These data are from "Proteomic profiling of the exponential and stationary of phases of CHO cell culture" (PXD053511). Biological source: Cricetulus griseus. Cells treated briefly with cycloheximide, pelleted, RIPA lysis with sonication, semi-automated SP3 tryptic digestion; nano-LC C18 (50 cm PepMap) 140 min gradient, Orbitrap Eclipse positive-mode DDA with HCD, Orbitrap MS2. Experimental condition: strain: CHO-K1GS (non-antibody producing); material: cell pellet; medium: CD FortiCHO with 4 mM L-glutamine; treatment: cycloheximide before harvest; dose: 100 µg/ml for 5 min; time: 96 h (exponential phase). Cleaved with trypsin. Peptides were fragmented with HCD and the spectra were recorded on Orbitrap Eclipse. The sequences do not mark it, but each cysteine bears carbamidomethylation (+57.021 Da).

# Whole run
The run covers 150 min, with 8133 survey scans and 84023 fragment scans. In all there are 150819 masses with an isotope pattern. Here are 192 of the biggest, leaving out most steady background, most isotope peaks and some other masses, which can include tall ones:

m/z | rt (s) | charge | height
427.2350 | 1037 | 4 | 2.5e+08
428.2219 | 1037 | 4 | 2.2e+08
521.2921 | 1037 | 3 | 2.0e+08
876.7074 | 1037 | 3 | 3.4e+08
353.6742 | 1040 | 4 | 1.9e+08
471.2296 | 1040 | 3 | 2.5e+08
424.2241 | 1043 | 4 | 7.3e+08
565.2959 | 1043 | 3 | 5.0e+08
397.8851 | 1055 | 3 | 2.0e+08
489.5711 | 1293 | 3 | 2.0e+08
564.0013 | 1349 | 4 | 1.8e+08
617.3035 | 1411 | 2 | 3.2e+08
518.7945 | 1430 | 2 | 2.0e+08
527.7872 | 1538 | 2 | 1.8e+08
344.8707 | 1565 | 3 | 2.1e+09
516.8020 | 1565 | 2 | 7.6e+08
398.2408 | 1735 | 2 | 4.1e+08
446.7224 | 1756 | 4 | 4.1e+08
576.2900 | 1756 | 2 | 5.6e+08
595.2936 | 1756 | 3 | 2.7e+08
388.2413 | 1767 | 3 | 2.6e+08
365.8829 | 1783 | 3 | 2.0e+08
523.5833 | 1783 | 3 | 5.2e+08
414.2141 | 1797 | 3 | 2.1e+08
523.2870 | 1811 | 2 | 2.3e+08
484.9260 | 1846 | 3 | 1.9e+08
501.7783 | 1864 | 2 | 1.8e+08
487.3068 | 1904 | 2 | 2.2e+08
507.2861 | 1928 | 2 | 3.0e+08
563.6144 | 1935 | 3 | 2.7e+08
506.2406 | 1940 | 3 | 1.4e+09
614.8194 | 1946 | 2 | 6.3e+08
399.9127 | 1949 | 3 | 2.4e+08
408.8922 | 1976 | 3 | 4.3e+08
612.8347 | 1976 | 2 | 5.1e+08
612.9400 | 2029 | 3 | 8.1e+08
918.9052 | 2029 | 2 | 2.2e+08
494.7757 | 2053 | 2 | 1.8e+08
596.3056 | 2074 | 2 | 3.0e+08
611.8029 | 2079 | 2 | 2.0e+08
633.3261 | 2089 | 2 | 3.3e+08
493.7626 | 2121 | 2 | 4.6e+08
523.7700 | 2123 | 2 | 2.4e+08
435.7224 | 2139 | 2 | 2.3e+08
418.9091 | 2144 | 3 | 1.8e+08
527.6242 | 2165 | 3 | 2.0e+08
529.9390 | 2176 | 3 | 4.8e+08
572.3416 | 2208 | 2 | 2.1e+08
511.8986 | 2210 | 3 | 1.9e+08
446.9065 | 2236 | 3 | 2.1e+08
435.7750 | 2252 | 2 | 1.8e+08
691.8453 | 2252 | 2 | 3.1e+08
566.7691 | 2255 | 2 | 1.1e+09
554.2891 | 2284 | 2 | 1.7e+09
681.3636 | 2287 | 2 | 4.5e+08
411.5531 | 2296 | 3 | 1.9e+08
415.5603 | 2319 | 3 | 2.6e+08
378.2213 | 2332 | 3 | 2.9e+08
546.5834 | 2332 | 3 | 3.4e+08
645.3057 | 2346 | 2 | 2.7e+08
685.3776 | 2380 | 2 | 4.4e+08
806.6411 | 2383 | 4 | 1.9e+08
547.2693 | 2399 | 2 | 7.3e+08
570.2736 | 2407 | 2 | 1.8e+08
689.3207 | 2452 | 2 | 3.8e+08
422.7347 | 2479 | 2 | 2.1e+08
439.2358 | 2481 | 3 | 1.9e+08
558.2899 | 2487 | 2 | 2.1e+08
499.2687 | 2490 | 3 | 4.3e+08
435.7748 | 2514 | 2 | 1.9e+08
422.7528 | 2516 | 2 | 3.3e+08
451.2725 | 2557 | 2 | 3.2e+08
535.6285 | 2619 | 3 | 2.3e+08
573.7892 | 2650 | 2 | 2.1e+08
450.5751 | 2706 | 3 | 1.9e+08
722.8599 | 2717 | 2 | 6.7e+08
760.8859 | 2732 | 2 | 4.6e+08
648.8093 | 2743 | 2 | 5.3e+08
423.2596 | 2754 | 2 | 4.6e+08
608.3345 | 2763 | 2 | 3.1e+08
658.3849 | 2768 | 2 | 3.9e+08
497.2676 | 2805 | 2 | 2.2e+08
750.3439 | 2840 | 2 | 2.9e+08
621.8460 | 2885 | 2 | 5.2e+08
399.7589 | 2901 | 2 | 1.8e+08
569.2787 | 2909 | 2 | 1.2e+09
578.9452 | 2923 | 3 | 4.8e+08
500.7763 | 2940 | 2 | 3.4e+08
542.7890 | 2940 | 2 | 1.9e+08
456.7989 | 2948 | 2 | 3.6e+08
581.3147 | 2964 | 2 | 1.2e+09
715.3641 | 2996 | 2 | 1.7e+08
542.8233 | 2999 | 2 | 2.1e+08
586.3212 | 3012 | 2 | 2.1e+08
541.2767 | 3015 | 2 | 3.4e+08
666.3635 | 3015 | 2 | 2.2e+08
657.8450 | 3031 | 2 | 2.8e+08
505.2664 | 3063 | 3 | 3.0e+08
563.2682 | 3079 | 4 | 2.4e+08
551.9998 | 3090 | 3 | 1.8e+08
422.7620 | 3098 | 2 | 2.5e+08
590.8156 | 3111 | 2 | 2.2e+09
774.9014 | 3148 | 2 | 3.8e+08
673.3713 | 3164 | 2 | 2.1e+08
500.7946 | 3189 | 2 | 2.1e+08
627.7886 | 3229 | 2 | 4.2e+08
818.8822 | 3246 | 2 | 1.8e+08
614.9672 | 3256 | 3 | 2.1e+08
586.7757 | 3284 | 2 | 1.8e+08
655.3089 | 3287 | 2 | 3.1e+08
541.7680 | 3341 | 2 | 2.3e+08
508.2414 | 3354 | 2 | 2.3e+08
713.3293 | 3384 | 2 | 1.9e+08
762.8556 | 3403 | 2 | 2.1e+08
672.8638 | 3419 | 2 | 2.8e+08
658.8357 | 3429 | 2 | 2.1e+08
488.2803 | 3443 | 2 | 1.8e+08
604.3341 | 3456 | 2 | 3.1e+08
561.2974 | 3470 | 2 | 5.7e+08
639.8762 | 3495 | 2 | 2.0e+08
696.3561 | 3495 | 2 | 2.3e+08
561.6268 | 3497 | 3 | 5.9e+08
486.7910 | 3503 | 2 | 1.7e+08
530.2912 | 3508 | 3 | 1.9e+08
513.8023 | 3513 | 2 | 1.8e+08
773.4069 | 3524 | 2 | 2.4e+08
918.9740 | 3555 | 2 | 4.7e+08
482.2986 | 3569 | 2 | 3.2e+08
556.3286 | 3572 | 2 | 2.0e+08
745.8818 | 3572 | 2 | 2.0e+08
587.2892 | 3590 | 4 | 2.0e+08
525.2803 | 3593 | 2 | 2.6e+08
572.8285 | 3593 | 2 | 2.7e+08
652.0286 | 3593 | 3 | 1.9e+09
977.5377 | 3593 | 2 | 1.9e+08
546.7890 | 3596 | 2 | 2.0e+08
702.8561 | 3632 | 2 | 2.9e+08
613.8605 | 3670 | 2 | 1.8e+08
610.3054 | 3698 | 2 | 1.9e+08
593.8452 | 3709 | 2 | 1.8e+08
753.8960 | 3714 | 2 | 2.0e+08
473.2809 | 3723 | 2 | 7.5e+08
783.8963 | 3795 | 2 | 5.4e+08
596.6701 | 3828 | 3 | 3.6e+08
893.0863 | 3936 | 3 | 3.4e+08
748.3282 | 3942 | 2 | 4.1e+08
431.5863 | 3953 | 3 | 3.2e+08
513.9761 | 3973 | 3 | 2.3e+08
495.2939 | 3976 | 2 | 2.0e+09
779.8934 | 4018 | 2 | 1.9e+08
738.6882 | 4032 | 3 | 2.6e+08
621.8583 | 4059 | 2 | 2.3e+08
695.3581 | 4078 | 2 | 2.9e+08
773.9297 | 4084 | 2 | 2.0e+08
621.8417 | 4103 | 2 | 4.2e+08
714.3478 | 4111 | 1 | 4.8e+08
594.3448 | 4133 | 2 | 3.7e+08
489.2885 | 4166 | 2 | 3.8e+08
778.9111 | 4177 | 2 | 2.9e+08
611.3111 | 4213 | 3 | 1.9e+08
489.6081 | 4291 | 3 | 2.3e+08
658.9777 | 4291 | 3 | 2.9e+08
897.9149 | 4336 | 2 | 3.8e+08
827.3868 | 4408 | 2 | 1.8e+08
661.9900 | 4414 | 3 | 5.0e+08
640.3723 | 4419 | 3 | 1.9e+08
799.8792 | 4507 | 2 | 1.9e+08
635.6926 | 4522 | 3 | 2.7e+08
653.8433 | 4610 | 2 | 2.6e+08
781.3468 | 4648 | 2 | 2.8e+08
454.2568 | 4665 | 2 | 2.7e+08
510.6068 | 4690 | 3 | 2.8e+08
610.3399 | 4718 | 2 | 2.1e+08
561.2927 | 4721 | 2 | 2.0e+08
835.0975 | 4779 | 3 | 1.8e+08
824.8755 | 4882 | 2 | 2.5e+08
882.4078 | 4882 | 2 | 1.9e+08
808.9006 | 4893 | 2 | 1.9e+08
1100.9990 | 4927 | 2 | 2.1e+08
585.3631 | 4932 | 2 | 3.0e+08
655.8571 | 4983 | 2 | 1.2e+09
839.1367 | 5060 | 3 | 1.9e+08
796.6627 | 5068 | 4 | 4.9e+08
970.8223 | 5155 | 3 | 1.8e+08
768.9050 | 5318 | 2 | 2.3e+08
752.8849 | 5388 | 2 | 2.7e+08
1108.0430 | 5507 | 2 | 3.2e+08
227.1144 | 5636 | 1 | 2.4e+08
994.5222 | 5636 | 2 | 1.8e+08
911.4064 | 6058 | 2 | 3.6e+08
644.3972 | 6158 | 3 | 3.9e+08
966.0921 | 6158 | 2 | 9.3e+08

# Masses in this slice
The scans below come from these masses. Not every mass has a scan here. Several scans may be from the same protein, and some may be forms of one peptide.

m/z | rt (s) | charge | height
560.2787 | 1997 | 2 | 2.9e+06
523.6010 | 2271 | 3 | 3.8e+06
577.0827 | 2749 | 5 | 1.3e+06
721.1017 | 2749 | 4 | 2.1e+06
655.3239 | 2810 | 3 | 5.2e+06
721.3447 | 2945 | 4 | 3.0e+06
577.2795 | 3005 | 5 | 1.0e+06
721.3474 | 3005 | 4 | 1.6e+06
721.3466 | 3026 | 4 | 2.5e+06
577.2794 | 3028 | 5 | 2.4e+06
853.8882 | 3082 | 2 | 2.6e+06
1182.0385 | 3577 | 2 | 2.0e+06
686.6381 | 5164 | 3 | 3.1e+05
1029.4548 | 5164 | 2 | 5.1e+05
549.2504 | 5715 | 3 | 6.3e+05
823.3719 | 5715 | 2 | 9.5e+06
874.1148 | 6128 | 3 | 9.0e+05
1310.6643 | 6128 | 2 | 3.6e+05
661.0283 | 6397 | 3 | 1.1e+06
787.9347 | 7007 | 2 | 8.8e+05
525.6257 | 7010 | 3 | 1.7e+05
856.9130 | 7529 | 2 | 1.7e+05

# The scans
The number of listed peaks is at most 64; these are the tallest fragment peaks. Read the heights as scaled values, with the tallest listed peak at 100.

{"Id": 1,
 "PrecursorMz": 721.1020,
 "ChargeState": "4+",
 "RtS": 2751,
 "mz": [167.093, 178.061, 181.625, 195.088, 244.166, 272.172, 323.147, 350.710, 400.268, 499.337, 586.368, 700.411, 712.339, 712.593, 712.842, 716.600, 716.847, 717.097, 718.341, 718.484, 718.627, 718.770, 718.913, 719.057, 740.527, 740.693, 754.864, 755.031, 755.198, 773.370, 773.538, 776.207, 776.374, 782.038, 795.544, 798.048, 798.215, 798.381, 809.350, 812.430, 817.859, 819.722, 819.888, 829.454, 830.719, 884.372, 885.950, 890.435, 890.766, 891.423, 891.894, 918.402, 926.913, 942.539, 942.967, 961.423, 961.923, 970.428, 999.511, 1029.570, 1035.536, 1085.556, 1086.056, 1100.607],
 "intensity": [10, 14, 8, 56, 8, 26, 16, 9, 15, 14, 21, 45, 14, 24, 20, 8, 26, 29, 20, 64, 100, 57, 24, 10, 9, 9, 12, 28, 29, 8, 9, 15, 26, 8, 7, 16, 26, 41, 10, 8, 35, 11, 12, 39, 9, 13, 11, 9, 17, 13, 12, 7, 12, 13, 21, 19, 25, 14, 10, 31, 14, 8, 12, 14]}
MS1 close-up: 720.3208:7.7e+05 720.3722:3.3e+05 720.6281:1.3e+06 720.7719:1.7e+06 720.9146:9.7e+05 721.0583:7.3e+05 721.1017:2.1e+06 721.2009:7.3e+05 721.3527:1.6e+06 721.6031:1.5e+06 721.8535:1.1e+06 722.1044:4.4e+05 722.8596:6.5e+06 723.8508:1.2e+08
Peak annotations: 167.093 is a2; 195.088 is b2; 272.172 is y2; 323.147 is b3; 350.710 is y6++; 400.268 is y3; 499.337 is y4; 586.368 is y5; 700.411 is y6; 716.600 is precursor-H2O++++; 716.847 is precursor-NH3++++; 717.097 is precursor-NH3++++ isotope; 809.350 is b16-NH3++; 812.430 is y7-NH3; 817.859 is b16++; 829.454 is y7; 884.372 is b9; 885.950 is y16++; 918.402 is b18-NH3++; 926.913 is b18++; 942.539 is y8; 942.967 is y17++; 961.423 is b19-H2O++; 961.923 is b19-NH3++; 970.428 is b19++; 999.511 is y18++; 1029.570 is y9; 1085.556 is y20++; 1086.056 is y20++ isotope; 1100.607 is y10
Top candidate: GHQNGSMTAINGHTNNFASLENSVKPR [99%]

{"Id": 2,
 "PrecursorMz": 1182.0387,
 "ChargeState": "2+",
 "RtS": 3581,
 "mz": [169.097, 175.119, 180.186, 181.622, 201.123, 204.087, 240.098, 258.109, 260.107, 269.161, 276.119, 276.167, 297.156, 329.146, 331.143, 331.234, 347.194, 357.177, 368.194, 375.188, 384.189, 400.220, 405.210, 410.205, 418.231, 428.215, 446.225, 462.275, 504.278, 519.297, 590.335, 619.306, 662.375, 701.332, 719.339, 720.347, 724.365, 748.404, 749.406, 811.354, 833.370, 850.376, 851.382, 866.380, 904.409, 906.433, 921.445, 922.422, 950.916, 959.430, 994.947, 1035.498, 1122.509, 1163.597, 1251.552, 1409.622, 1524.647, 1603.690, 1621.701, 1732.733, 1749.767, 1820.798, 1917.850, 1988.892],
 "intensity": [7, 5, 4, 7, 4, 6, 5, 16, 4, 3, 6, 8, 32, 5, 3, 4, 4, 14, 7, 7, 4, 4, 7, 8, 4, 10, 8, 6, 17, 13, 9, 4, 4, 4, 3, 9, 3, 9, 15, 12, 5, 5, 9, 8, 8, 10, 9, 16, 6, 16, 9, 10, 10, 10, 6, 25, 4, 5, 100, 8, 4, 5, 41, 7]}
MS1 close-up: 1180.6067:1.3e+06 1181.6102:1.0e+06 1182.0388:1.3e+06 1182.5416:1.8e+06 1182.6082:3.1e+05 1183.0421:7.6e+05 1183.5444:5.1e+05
Peak annotations: 169.097 is internal AP; 175.119 is y1; 201.123 is internal TV; 258.109 is b3-H2O; 276.119 is b3; 276.167 is y2; 297.156 is internal PAQ; 347.194 is a4; 357.177 is b4-H2O; 368.194 is internal APAQ; 375.188 is b4; 405.210 is y3; 418.231 is a5; 428.215 is b5-H2O; 446.225 is b5; 504.278 is y4; 619.306 is y5; 720.347 is y6; 724.365 is b8-H2O; 811.354 is y14++; 866.380 is y15-H2O++; 906.433 is y7; 950.916 is y17-NH3++; 959.430 is y17++; 994.947 is y18++; 1122.509 is y9; 1251.552 is y10; 1409.622 is y12; 1524.647 is y13; 1603.690 is y14-H2O; 1621.701 is y14; 1732.733 is y15-NH3; 1749.767 is y15; 1820.798 is y16; 1917.850 is y17; 1988.892 is y18
Top candidate: SSTVAPAQPDGTESEWTDVETR [99%]

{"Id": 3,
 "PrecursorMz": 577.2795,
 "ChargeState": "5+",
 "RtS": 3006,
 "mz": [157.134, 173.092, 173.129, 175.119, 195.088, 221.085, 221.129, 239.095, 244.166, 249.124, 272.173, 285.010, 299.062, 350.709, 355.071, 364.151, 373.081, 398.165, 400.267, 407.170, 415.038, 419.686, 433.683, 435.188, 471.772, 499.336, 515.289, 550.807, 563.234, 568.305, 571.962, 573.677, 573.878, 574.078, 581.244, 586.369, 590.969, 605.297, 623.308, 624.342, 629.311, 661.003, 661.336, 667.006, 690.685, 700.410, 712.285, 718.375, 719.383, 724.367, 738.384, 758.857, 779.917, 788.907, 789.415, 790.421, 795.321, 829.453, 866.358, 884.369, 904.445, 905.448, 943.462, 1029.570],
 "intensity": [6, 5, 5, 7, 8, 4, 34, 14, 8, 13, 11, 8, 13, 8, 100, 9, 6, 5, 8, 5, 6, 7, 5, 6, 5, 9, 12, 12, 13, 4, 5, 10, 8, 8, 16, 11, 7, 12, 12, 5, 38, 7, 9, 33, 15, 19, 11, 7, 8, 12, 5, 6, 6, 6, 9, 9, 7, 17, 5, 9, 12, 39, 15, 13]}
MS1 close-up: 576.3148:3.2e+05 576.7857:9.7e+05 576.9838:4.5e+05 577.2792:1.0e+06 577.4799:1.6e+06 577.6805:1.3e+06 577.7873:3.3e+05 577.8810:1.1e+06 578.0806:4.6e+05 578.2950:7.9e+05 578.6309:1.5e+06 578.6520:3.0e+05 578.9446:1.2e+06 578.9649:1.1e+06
Relative to scan 1, this peptide measures about 0.98 Da heavier. The peaks in common include scan 1's y2, y3, y4, y5, y6, y6++, y7 and y9. Moved by the same mass, divided by the ion's charge: that scan's y17++ to 943.462.
Peak annotations: 173.092 is internal TA; 175.119 is y1; 195.088 is b2; 239.095 is b5-NH3++; 272.173 is y2; 350.709 is y6++; 398.165 is b8-H2O++; 400.267 is y3; 407.170 is b8++; 433.683 is b9-H2O++; 471.772 is y8++; 499.336 is y4; 515.289 is y9++; 550.807 is y10++; 563.234 is b6-H2O; 571.962 is y15+++; 573.677 is precursor-H2O^5; 573.878 is precursor-NH3^5; 574.078 is precursor-NH3^5 isotope; 581.244 is b6; 586.369 is y5; 590.969 is y16+++; 624.342 is y11++; 629.311 is y17+++; 667.006 is y18+++; 690.685 is y19+++; 700.410 is y6; 712.285 is b7; 724.367 is y20+++; 738.384 is y13++; 788.907 is y14++; 789.415 is y14++ isotope; 795.321 is b8-H2O; 829.453 is y7; 866.358 is b9-H2O; 884.369 is b9; 943.462 is y17++; 1029.570 is y9
Top candidate: GHQNGSMTAIN(deam)GHTNNFASLENSVKPR [95%]

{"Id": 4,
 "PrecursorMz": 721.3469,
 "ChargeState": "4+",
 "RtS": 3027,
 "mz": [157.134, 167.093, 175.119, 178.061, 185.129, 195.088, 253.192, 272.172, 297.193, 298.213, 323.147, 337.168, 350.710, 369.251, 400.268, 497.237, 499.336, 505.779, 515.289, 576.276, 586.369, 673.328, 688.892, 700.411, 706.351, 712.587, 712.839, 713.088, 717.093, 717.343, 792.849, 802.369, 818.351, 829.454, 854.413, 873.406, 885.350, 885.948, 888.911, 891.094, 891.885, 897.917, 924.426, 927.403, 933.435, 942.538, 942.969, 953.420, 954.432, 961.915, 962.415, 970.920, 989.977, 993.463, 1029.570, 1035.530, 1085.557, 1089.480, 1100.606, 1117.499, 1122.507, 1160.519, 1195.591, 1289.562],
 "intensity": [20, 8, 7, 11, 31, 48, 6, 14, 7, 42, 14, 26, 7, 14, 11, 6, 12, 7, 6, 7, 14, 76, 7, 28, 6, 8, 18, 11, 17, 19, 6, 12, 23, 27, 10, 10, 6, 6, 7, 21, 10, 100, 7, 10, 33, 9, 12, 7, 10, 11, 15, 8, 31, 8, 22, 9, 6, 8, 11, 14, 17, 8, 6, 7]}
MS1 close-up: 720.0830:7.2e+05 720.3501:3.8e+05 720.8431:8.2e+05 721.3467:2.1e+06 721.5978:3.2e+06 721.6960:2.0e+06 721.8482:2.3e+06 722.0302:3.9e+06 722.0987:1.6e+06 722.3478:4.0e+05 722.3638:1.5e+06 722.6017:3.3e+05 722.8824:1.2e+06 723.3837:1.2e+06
The same neutral mass as scan 3, at another charge and at about the same time. A modification may sit on another residue here, which would move the fragments between the two sites. The peaks in common include that scan's y3, y4, y5, y6, y6++, y7, y9 and y9++.
Peak annotations: 167.093 is a2; 175.119 is y1; 195.088 is b2; 272.172 is y2; 323.147 is b3; 350.710 is y6++; 400.268 is y3; 499.336 is y4; 515.289 is y9++; 586.369 is y5; 700.411 is y6; 717.093 is precursor-NH3++++; 717.343 is precursor-NH3++++ isotope; 818.351 is b16++; 829.454 is y7; 885.350 is b9; 885.948 is y16++; 891.885 is b17++; 927.403 is b18++; 942.538 is y8; 942.969 is y17++; 961.915 is b19-H2O++; 962.415 is b19-NH3++; 970.920 is b19++; 1029.570 is y9; 1085.557 is y20++; 1100.606 is y10
Top candidate: GHQN(deam)GSMTAINGHTNNFASLENSVKPR [90%]

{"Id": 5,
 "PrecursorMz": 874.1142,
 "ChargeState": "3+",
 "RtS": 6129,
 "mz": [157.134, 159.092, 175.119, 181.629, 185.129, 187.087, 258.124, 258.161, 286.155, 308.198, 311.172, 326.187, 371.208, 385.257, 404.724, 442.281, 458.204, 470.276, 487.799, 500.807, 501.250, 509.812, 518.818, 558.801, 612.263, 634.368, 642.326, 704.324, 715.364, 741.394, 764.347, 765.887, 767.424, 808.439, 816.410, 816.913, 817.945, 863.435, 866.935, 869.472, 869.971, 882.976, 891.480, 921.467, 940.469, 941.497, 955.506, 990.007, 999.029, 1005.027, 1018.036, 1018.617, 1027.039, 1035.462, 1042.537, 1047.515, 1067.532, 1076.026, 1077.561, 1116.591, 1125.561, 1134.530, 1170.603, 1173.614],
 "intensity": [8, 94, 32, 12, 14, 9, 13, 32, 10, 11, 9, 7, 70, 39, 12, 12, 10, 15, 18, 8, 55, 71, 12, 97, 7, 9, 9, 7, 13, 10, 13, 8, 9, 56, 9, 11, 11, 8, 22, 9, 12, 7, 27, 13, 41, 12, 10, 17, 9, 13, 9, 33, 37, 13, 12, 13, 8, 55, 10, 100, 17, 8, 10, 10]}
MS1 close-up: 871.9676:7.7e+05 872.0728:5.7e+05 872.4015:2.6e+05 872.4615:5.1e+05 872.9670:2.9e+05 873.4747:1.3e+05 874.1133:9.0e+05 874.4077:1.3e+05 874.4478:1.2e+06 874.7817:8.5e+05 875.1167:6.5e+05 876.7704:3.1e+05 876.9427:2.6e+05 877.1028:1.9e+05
Peak annotations: 311.172 is b4; 404.724 is y7++; 501.250 is y4; 612.263 is b7; 808.439 is y7; 921.467 is b10; 955.506 is y8; 1042.537 is y9; 1170.603 is y10
Top candidate: GGPVGDEPLVTEVSLQSFPPLPPCK [90%]

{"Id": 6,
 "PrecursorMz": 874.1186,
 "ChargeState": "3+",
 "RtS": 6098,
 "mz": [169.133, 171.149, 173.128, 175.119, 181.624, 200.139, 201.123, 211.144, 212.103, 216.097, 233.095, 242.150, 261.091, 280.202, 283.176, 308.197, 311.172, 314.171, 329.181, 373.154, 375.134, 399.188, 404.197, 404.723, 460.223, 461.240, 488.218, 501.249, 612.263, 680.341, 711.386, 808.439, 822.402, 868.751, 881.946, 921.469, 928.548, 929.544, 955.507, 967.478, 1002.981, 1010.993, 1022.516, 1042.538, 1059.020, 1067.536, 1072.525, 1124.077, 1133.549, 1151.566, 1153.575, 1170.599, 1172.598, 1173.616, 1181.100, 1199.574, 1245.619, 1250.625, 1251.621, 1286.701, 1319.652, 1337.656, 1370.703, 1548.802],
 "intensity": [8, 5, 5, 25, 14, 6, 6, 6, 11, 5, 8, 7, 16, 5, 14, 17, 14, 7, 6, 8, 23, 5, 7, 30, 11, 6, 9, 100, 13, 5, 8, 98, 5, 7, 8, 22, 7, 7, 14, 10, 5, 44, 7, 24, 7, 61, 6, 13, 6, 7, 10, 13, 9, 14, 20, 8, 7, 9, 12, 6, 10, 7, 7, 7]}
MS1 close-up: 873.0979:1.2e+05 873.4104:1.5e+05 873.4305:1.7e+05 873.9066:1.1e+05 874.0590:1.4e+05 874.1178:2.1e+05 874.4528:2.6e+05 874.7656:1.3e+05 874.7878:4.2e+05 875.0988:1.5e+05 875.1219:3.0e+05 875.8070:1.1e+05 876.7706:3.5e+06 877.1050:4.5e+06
The same precursor as scan 5. The peaks in common include that scan's b7, b10, y4, y7, y7++, y8, y9 and y10.
Peak annotations: 173.128 is internal VT-CO; 201.123 is internal VT; 211.144 is internal PL; 212.103 is b3; 216.097 is internal QS; 242.150 is internal LQ; 283.176 is a4; 308.197 is internal PPL; 311.172 is b4; 329.181 is internal SLQ; 404.197 is y3; 404.723 is y7++; 460.223 is internal QSFP; 501.249 is y4; 612.263 is b7; 711.386 is y6; 808.439 is y7; 822.402 is b9; 921.469 is b10; 955.507 is y8; 1022.516 is b11; 1042.538 is y9; 1133.549 is b12-H2O; 1151.566 is b12; 1153.575 is y10-NH3; 1170.599 is y10; 1250.625 is b13; 1251.621 is b13 isotope; 1319.652 is b14-H2O; 1337.656 is b14; 1370.703 is y12
Top candidate: GGPVGDEPLVTEVSLQSFPPLPPCK [99%]

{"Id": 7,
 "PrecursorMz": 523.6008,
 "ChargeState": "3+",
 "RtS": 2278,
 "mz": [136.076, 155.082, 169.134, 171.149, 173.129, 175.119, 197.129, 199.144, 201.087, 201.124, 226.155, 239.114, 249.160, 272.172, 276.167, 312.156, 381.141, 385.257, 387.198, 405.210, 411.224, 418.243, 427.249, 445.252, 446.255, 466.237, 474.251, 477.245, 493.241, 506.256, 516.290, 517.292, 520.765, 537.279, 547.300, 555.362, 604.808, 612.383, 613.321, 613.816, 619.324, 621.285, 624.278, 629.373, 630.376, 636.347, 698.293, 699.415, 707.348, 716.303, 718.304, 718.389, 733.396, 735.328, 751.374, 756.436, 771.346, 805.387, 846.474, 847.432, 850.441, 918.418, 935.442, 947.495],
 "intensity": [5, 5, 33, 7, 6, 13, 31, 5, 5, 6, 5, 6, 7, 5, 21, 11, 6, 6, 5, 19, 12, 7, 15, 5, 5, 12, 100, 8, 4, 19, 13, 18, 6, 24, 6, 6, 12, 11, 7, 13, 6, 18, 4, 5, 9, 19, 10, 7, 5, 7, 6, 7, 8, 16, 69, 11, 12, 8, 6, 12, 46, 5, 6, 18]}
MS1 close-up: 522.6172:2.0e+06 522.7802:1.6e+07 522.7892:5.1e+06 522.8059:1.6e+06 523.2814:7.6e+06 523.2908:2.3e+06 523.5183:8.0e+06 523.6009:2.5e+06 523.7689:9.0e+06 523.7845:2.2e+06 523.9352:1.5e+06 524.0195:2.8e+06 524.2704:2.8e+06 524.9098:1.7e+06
Peak annotations: 175.119 is y1; 239.114 is b2; 272.172 is y2; 385.257 is y3; 418.243 is y9-H2O++; 427.249 is y9++; 555.362 is y5; 612.383 is y6; 698.293 is b7-H2O; 699.415 is y7; 716.303 is b7; 756.436 is y8
Top candidate: THTMTGSPGSGGLLPR [90%]
Probably mixed in: VPVDVAYQR (2+, m/z 523.79): 197.129 is b2; 411.224 is b4; 537.279 is y4; 636.347 is y5; 751.374 is y6; 850.441 is y7; 947.495 is y8

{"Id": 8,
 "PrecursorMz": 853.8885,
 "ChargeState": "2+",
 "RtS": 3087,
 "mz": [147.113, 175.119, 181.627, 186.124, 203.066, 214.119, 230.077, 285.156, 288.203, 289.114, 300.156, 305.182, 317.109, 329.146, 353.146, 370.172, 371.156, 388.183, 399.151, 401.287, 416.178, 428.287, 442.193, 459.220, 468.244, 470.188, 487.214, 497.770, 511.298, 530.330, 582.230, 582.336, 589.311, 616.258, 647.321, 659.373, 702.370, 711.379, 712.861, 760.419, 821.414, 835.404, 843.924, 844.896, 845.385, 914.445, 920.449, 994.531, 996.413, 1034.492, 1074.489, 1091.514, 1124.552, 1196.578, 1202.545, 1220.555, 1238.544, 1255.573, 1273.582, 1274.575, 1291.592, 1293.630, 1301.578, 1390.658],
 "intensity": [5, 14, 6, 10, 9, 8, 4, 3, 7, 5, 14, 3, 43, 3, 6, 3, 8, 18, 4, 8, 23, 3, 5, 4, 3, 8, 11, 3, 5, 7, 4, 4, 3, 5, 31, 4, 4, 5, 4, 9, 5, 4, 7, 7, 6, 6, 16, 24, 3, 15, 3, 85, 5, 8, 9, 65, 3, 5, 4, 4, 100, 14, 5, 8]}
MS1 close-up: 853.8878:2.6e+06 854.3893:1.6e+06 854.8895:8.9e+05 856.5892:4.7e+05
Peak annotations: 175.119 is y1; 186.124 is internal NV-CO; 203.066 is b2; 214.119 is internal NV; 230.077 is internal DN; 285.156 is internal NVA; 288.203 is y2; 289.114 is a3; 300.156 is internal VAE; 317.109 is b3; 329.146 is internal DNV; 388.183 is a4; 399.151 is b4-NH3; 401.287 is y3; 416.178 is b4; 459.220 is a5; 470.188 is b5-NH3; 487.214 is b5; 530.330 is y4; 616.258 is b6; 659.373 is y5; 760.419 is y6; 920.449 is y7; 1034.492 is y8; 1074.489 is y9-NH3; 1091.514 is y9; 1202.545 is y10-H2O; 1220.555 is y10; 1273.582 is y11-H2O; 1274.575 is y11-NH3; 1291.592 is y11; 1390.658 is y12
Top candidate: SDNVAEGNCTEELLR [99%]

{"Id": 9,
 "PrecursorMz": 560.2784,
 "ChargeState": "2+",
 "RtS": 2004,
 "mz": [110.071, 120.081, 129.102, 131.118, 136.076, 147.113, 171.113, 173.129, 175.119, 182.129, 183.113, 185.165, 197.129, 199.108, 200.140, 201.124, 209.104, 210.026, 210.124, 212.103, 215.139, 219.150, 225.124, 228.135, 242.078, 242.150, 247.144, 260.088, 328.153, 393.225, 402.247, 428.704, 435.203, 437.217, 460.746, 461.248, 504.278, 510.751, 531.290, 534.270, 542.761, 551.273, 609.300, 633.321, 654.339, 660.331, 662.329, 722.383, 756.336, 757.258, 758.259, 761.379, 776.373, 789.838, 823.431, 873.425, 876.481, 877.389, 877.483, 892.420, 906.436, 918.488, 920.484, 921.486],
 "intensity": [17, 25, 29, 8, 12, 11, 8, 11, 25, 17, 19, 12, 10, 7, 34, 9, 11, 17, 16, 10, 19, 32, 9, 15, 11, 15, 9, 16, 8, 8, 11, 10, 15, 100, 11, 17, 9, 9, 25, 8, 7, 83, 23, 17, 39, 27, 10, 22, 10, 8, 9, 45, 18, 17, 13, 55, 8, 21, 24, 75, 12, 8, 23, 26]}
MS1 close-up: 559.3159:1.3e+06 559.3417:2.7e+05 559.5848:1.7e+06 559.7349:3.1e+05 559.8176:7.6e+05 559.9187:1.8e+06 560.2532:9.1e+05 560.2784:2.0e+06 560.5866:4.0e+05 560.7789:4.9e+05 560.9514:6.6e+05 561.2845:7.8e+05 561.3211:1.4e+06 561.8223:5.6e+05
Peak annotations: 175.119 is y1; 200.140 is a2; 210.124 is b2-H2O; 228.135 is b2; 402.247 is y3; 531.290 is y4; 551.273 is precursor-H2O++; 660.331 is y5; 761.379 is y6; 892.420 is y7
Top candidate: QVMTEELNR [99%]

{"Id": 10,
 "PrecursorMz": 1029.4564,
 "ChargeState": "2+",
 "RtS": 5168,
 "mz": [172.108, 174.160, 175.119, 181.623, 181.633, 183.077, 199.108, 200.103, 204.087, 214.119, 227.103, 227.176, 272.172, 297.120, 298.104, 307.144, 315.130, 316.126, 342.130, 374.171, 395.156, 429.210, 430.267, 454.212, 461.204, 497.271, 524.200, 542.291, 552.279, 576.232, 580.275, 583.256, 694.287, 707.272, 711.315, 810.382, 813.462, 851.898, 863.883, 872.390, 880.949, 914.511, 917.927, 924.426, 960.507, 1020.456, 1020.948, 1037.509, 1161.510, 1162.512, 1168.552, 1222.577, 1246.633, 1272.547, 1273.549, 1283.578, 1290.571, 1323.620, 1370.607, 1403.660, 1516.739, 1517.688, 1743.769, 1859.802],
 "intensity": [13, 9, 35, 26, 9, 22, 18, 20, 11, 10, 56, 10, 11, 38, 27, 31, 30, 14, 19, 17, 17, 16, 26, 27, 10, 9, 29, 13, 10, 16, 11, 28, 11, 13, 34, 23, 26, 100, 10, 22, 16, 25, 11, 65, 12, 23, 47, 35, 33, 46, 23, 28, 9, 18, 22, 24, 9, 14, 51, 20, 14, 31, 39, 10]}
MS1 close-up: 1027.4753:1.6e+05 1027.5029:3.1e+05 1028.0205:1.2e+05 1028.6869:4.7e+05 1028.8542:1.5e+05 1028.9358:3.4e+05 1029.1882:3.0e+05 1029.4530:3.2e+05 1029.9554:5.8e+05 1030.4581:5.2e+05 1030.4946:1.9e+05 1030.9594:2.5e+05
Peak annotations: 172.108 is a2; 183.077 is b2-NH3; 199.108 is internal PE-CO; 200.103 is b2; 214.119 is internal NV; 227.103 is internal PE; 297.120 is b3-H2O; 298.104 is b3-NH3; 307.144 is y2; 315.130 is b3; 342.130 is internal DPE; 374.171 is internal PEF; 395.156 is b4-NH3; 454.212 is y3; 461.204 is internal PEFS; 524.200 is b5-NH3; 576.232 is internal PEFSD; 583.256 is y4; 694.287 is y5-NH3; 707.272 is internal PEFSDM; 711.315 is y5; 810.382 is y6; 863.883 is y14-NH3++; 872.390 is y14++; 924.426 is y7; 1020.456 is precursor-H2O++; 1020.948 is precursor-NH3++; 1037.509 is y8; 1168.552 is y9; 1283.578 is y10; 1370.607 is y11; 1517.688 is y12; 1743.769 is y14
Top candidate: QADPEFSDMINVQEFCK [99%]

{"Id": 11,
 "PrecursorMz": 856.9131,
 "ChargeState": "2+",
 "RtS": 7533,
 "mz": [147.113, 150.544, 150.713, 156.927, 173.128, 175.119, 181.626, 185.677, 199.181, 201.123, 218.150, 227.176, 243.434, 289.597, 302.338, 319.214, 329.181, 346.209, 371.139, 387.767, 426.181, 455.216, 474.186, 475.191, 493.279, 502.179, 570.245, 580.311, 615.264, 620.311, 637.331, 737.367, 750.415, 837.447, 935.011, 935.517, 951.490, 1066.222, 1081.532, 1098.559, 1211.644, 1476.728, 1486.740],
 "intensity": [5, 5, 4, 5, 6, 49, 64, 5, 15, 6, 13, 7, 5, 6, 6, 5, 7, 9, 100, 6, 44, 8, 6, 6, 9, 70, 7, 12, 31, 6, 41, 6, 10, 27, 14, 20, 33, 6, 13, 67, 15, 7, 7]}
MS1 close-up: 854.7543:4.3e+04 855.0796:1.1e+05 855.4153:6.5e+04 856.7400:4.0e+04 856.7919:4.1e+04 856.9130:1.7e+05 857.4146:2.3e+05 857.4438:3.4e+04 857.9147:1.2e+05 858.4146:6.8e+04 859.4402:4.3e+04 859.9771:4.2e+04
Peak annotations: 147.113 is y1; 201.123 is y2-NH3; 218.150 is y2; 329.181 is y3-NH3; 346.209 is y3; 371.139 is b3; 474.186 is a4; 493.279 is y4; 502.179 is b4; 580.311 is y5; 615.264 is b5; 620.311 is y6-NH3; 637.331 is y6; 750.415 is y7; 837.447 is y8; 951.490 is y9; 1081.532 is y10-NH3; 1098.559 is y10; 1211.644 is y11
Top candidate: CLN(-nh3)MIFNSIGSFQAK [75%] or anything else [25%]

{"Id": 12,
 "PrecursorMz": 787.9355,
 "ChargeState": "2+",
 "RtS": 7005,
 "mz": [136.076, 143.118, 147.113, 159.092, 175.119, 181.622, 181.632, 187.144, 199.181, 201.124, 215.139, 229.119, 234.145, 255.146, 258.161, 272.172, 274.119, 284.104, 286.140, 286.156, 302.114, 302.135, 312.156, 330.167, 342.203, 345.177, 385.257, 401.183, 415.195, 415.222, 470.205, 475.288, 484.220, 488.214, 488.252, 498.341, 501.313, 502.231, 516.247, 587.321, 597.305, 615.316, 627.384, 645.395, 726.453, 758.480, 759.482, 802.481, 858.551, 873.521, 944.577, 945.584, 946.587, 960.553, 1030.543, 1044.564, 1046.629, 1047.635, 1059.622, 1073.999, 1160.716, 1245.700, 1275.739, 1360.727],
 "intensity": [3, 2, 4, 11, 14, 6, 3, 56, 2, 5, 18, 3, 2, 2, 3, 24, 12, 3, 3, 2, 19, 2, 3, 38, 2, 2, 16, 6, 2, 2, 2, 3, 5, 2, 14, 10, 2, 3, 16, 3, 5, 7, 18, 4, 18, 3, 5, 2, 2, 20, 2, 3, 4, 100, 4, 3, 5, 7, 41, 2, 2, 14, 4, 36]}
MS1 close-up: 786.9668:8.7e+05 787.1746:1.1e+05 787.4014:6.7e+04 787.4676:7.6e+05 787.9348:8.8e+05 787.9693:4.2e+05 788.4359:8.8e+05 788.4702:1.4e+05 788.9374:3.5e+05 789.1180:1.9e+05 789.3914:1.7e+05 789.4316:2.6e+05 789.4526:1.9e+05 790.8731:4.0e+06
Peak annotations: 159.092 is imm. W; 175.119 is y1; 187.144 is a2; 215.139 is b2; 229.119 is internal ID; 255.146 is y2-NH3; 258.161 is internal WV-CO; 272.172 is y2; 274.119 is internal DW-CO; 286.156 is internal WV; 302.114 is internal DW; 312.156 is b3-H2O; 330.167 is b3; 342.203 is internal VEI; 385.257 is y3; 401.183 is internal DWV; 488.214 is internal DWVS; 488.252 is a4; 498.341 is y4; 516.247 is b4; 587.321 is a5; 597.305 is b5-H2O; 615.316 is b5; 627.384 is y5; 726.453 is y6; 873.521 is y7; 960.553 is y8; 1059.622 is y9; 1245.700 is y10; 1360.727 is y11
Top candidate: TIDWVSFVEIIPR [99%]
Probably mixed in: LSVDLTSVLGLLQSK (2+, m/z 786.97): 147.113 is y1; 201.124 is b2; 234.145 is y2; 415.222 is b4; 475.288 is y4; 645.395 is y6; 758.480 is y7; 944.577 is y9

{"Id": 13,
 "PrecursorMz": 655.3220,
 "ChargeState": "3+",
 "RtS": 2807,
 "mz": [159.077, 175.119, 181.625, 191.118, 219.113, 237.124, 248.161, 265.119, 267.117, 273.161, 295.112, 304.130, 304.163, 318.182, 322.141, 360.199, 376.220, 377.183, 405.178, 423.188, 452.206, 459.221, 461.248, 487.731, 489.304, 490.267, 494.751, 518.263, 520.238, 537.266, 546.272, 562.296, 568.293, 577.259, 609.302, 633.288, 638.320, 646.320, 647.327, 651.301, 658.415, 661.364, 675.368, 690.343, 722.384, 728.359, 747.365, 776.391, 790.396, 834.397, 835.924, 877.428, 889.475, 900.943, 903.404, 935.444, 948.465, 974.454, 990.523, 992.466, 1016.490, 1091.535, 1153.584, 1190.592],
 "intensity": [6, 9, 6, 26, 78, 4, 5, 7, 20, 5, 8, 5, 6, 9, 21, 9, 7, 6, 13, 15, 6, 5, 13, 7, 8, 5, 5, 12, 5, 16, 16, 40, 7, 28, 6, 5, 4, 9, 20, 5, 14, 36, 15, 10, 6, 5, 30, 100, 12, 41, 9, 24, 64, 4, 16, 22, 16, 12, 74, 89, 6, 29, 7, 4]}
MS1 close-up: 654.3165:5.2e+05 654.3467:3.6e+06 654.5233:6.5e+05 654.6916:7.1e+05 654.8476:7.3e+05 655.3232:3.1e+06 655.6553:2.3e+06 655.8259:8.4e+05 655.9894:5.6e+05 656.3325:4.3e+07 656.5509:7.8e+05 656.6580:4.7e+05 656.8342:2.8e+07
Peak annotations: 248.161 is y2; 267.117 is a2; 295.112 is b2; 376.220 is y3; 452.206 is b7++; 489.304 is y4; 675.368 is y6; 728.359 is y13++; 790.396 is y7; 877.428 is y8; 900.943 is y16++; 903.404 is b7; 948.465 is y9; 1016.490 is b8; 1190.592 is y11
Top candidate: YMLTHQELASDGEIQTK [90%]

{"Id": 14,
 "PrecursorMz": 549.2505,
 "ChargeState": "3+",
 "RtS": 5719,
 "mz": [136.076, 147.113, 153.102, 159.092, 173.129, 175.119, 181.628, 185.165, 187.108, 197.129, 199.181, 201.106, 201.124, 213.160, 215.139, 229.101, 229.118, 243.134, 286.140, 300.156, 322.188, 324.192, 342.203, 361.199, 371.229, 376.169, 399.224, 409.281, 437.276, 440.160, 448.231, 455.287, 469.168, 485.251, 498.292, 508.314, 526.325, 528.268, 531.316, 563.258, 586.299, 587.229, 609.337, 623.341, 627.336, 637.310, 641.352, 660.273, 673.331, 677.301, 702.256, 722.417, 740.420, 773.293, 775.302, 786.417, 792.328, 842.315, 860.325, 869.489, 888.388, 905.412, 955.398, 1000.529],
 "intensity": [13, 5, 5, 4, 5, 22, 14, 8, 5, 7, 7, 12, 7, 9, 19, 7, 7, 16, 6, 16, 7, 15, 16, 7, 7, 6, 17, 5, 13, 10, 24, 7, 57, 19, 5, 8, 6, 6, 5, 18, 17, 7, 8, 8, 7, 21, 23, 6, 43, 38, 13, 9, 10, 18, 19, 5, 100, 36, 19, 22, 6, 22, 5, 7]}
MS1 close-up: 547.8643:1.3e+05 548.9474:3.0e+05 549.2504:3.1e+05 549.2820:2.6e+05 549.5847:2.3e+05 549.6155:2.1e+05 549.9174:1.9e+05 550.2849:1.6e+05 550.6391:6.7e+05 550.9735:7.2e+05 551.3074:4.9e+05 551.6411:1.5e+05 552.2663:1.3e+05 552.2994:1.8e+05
Peak annotations: 136.076 is imm. Y; 175.119 is y1; 322.188 is y2; 440.160 is b3; 485.251 is y3; 586.299 is y4; 587.229 is b4; 673.331 is y5; 702.256 is b5; 773.293 is b6; 786.417 is y6; 842.315 is b7-H2O; 860.325 is b7; 955.398 is b8-H2O
Top candidate: (ac)-MEHFDASLSTYFR [99%]

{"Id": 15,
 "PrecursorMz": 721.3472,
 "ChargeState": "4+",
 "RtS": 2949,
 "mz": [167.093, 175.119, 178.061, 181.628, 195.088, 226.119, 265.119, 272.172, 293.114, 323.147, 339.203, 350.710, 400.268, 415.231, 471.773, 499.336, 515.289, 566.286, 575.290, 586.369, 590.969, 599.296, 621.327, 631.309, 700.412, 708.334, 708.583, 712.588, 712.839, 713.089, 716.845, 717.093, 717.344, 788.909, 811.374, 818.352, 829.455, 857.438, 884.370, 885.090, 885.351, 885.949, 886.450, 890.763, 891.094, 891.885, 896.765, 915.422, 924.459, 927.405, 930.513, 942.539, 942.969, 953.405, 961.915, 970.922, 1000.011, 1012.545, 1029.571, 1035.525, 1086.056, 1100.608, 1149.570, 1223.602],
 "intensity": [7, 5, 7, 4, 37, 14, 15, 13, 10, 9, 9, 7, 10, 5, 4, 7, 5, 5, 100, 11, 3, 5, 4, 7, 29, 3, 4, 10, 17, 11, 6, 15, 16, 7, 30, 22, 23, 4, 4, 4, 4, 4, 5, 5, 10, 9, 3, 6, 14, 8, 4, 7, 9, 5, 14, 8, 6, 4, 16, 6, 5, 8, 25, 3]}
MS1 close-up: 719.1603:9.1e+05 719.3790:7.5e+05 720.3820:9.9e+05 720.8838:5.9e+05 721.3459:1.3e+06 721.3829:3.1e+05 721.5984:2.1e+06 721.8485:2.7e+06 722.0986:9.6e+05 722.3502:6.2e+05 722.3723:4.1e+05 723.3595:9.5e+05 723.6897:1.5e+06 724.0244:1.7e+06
The same precursor as scan 4. A modification may sit on another residue here, which would move the fragments between the two sites. The peaks in common include that scan's y6, y6++, y7, y8, y9, y9++, y10 and y16++.
Peak annotations: 167.093 is a2; 175.119 is y1; 195.088 is b2; 272.172 is y2; 323.147 is b3; 350.710 is y6++; 400.268 is y3; 415.231 is y7++; 471.773 is y8++; 499.336 is y4; 515.289 is y9++; 586.369 is y5; 590.969 is y16+++; 700.412 is y6; 716.845 is precursor-H2O++++; 717.093 is precursor-NH3++++; 717.344 is precursor-NH3++++ isotope; 788.909 is y14++; 818.352 is b16++; 829.455 is y7; 857.438 is y15++; 884.370 is b9; 885.949 is y16++; 886.450 is y16++ isotope; 891.885 is b17++; 896.765 is y25+++; 927.405 is b18++; 942.539 is y8; 961.915 is b19-H2O++; 970.922 is b19++; 1000.011 is y18++; 1012.545 is y9-NH3; 1029.571 is y9; 1035.525 is y19++; 1086.056 is y20++; 1100.608 is y10; 1223.602 is y23++
Top candidate: GHQNGSMTAIN(deam)GHTNNFASLENSVKPR [70%] or anything else [30%]

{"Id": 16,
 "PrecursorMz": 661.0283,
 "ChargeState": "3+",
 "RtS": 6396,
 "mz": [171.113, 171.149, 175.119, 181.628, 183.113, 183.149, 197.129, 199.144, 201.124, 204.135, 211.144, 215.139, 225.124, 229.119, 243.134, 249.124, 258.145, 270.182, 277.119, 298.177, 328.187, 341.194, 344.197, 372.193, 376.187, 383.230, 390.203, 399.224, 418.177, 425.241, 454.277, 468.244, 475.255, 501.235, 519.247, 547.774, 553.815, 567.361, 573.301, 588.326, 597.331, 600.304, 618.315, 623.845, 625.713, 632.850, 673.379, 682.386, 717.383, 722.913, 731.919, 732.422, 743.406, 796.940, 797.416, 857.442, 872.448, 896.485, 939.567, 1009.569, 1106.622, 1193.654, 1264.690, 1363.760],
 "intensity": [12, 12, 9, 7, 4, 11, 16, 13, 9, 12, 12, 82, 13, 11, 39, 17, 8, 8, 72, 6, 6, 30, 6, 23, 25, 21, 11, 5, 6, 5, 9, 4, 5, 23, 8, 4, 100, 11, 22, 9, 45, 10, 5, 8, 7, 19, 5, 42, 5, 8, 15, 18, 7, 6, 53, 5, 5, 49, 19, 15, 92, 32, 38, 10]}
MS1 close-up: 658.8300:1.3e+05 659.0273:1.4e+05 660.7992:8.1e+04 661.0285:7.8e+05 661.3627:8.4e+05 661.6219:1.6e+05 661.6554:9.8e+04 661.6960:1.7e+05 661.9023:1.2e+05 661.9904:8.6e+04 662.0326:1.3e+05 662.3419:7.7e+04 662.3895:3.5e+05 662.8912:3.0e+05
Peak annotations: 171.113 is internal VA; 171.149 is internal VV-CO; 183.149 is internal PL-CO; 199.144 is internal VV; 201.124 is internal EV-CO; 204.135 is y2; 211.144 is internal PL; 215.139 is a2; 225.124 is b2-H2O; 229.119 is internal EV; 243.134 is b2; 249.124 is internal FE-CO; 258.145 is internal VAS; 270.182 is internal VVA; 277.119 is internal FE; 298.177 is internal SPL; 328.187 is internal EVV; 341.194 is y3; 372.193 is b3-H2O; 376.187 is internal FEV; 390.203 is b3; 399.224 is internal EVVA; 425.241 is internal PLVD; 454.277 is y4; 475.255 is internal FEVV; 501.235 is b4-H2O; 519.247 is b4; 553.815 is y10++; 567.361 is y5; 588.326 is y11-H2O++; 597.331 is y11++; 600.304 is b5-H2O; 618.315 is b5; 623.845 is y12-H2O++; 632.850 is y12++; 673.379 is y13-H2O++; 682.386 is y6; 717.383 is b6; 722.913 is y14-H2O++; 731.919 is y14++; 732.422 is y14++ isotope; 797.416 is y7; 857.442 is b8-H2O; 896.485 is y8; 1009.569 is y9; 1106.622 is y10; 1193.654 is y11; 1264.690 is y12; 1363.760 is y13
Top candidate: ELFEVVASPLVDDLIHGK [99%]

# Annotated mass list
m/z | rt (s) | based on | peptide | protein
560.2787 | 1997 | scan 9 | QVMTEELNR | Kif23
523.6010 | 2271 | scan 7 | THTMTGSPGSGGLLPR | Kif23
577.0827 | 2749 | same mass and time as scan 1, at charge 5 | GHQNGSMTAINGHTNNFASLENSVKPR | Elovl5
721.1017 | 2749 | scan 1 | GHQNGSMTAINGHTNNFASLENSVKPR | Elovl5
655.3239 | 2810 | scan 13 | YMLTHQELASDGEIQTK | Kif23
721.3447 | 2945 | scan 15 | GHQNGSMTAIN(deam)GHTNNFASLENSVKPR (uncertain) | Elovl5, if the peptide is right
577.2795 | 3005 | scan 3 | GHQNGSMTAIN(deam)GHTNNFASLENSVKPR | Elovl5
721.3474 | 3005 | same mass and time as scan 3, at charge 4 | GHQNGSMTAIN(deam)GHTNNFASLENSVKPR | Elovl5
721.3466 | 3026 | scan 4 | GHQN(deam)GSMTAINGHTNNFASLENSVKPR | Elovl5
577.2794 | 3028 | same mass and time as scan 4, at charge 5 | GHQN(deam)GSMTAINGHTNNFASLENSVKPR | Elovl5
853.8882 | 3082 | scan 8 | SDNVAEGNCTEELLR | Glutamyl-tRNA(Gln) amidotransferase subunit C, mitochondrial (A0A9J7GUK7)
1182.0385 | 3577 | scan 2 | SSTVAPAQPDGTESEWTDVETR | Kif23
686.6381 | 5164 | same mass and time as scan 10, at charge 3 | QADPEFSDMINVQEFCK | Kif23
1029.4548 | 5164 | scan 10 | QADPEFSDMINVQEFCK | Kif23
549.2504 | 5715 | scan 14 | (ac)-MEHFDASLSTYFR | Elovl5
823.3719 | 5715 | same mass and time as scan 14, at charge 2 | (ac)-MEHFDASLSTYFR | Elovl5
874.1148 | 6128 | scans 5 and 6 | GGPVGDEPLVTEVSLQSFPPLPPCK | Kif23
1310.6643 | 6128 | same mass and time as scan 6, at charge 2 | GGPVGDEPLVTEVSLQSFPPLPPCK | Kif23
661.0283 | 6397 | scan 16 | ELFEVVASPLVDDLIHGK | Kif23
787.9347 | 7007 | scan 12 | TIDWVSFVEIIPR | Atp5pd
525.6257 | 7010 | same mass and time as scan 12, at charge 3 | TIDWVSFVEIIPR | Atp5pd
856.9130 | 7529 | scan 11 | CLN(-nh3)MIFNSIGSFQAK (uncertain) | Kif23, if the peptide is right

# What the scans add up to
- Scans 1, 3, 4 and 14: 2 peptides of Elongation of very long chain fatty acids protein 5 (Elovl5, G3I5G5). These scans cover residues 1-13 and 268-294 of its 299 residues. Scan 15 may belong here too.
- Scans 2, 5, 6, 7, 9, 10, 13 and 16: 7 peptides of Kinesin-like protein (Kif23, G3H3R6). These scans cover residues 87-104, 119-134, 190-206, 475-499, 524-532, 865-881 and 918-939 of its 967 residues. Scan 11 may belong here too.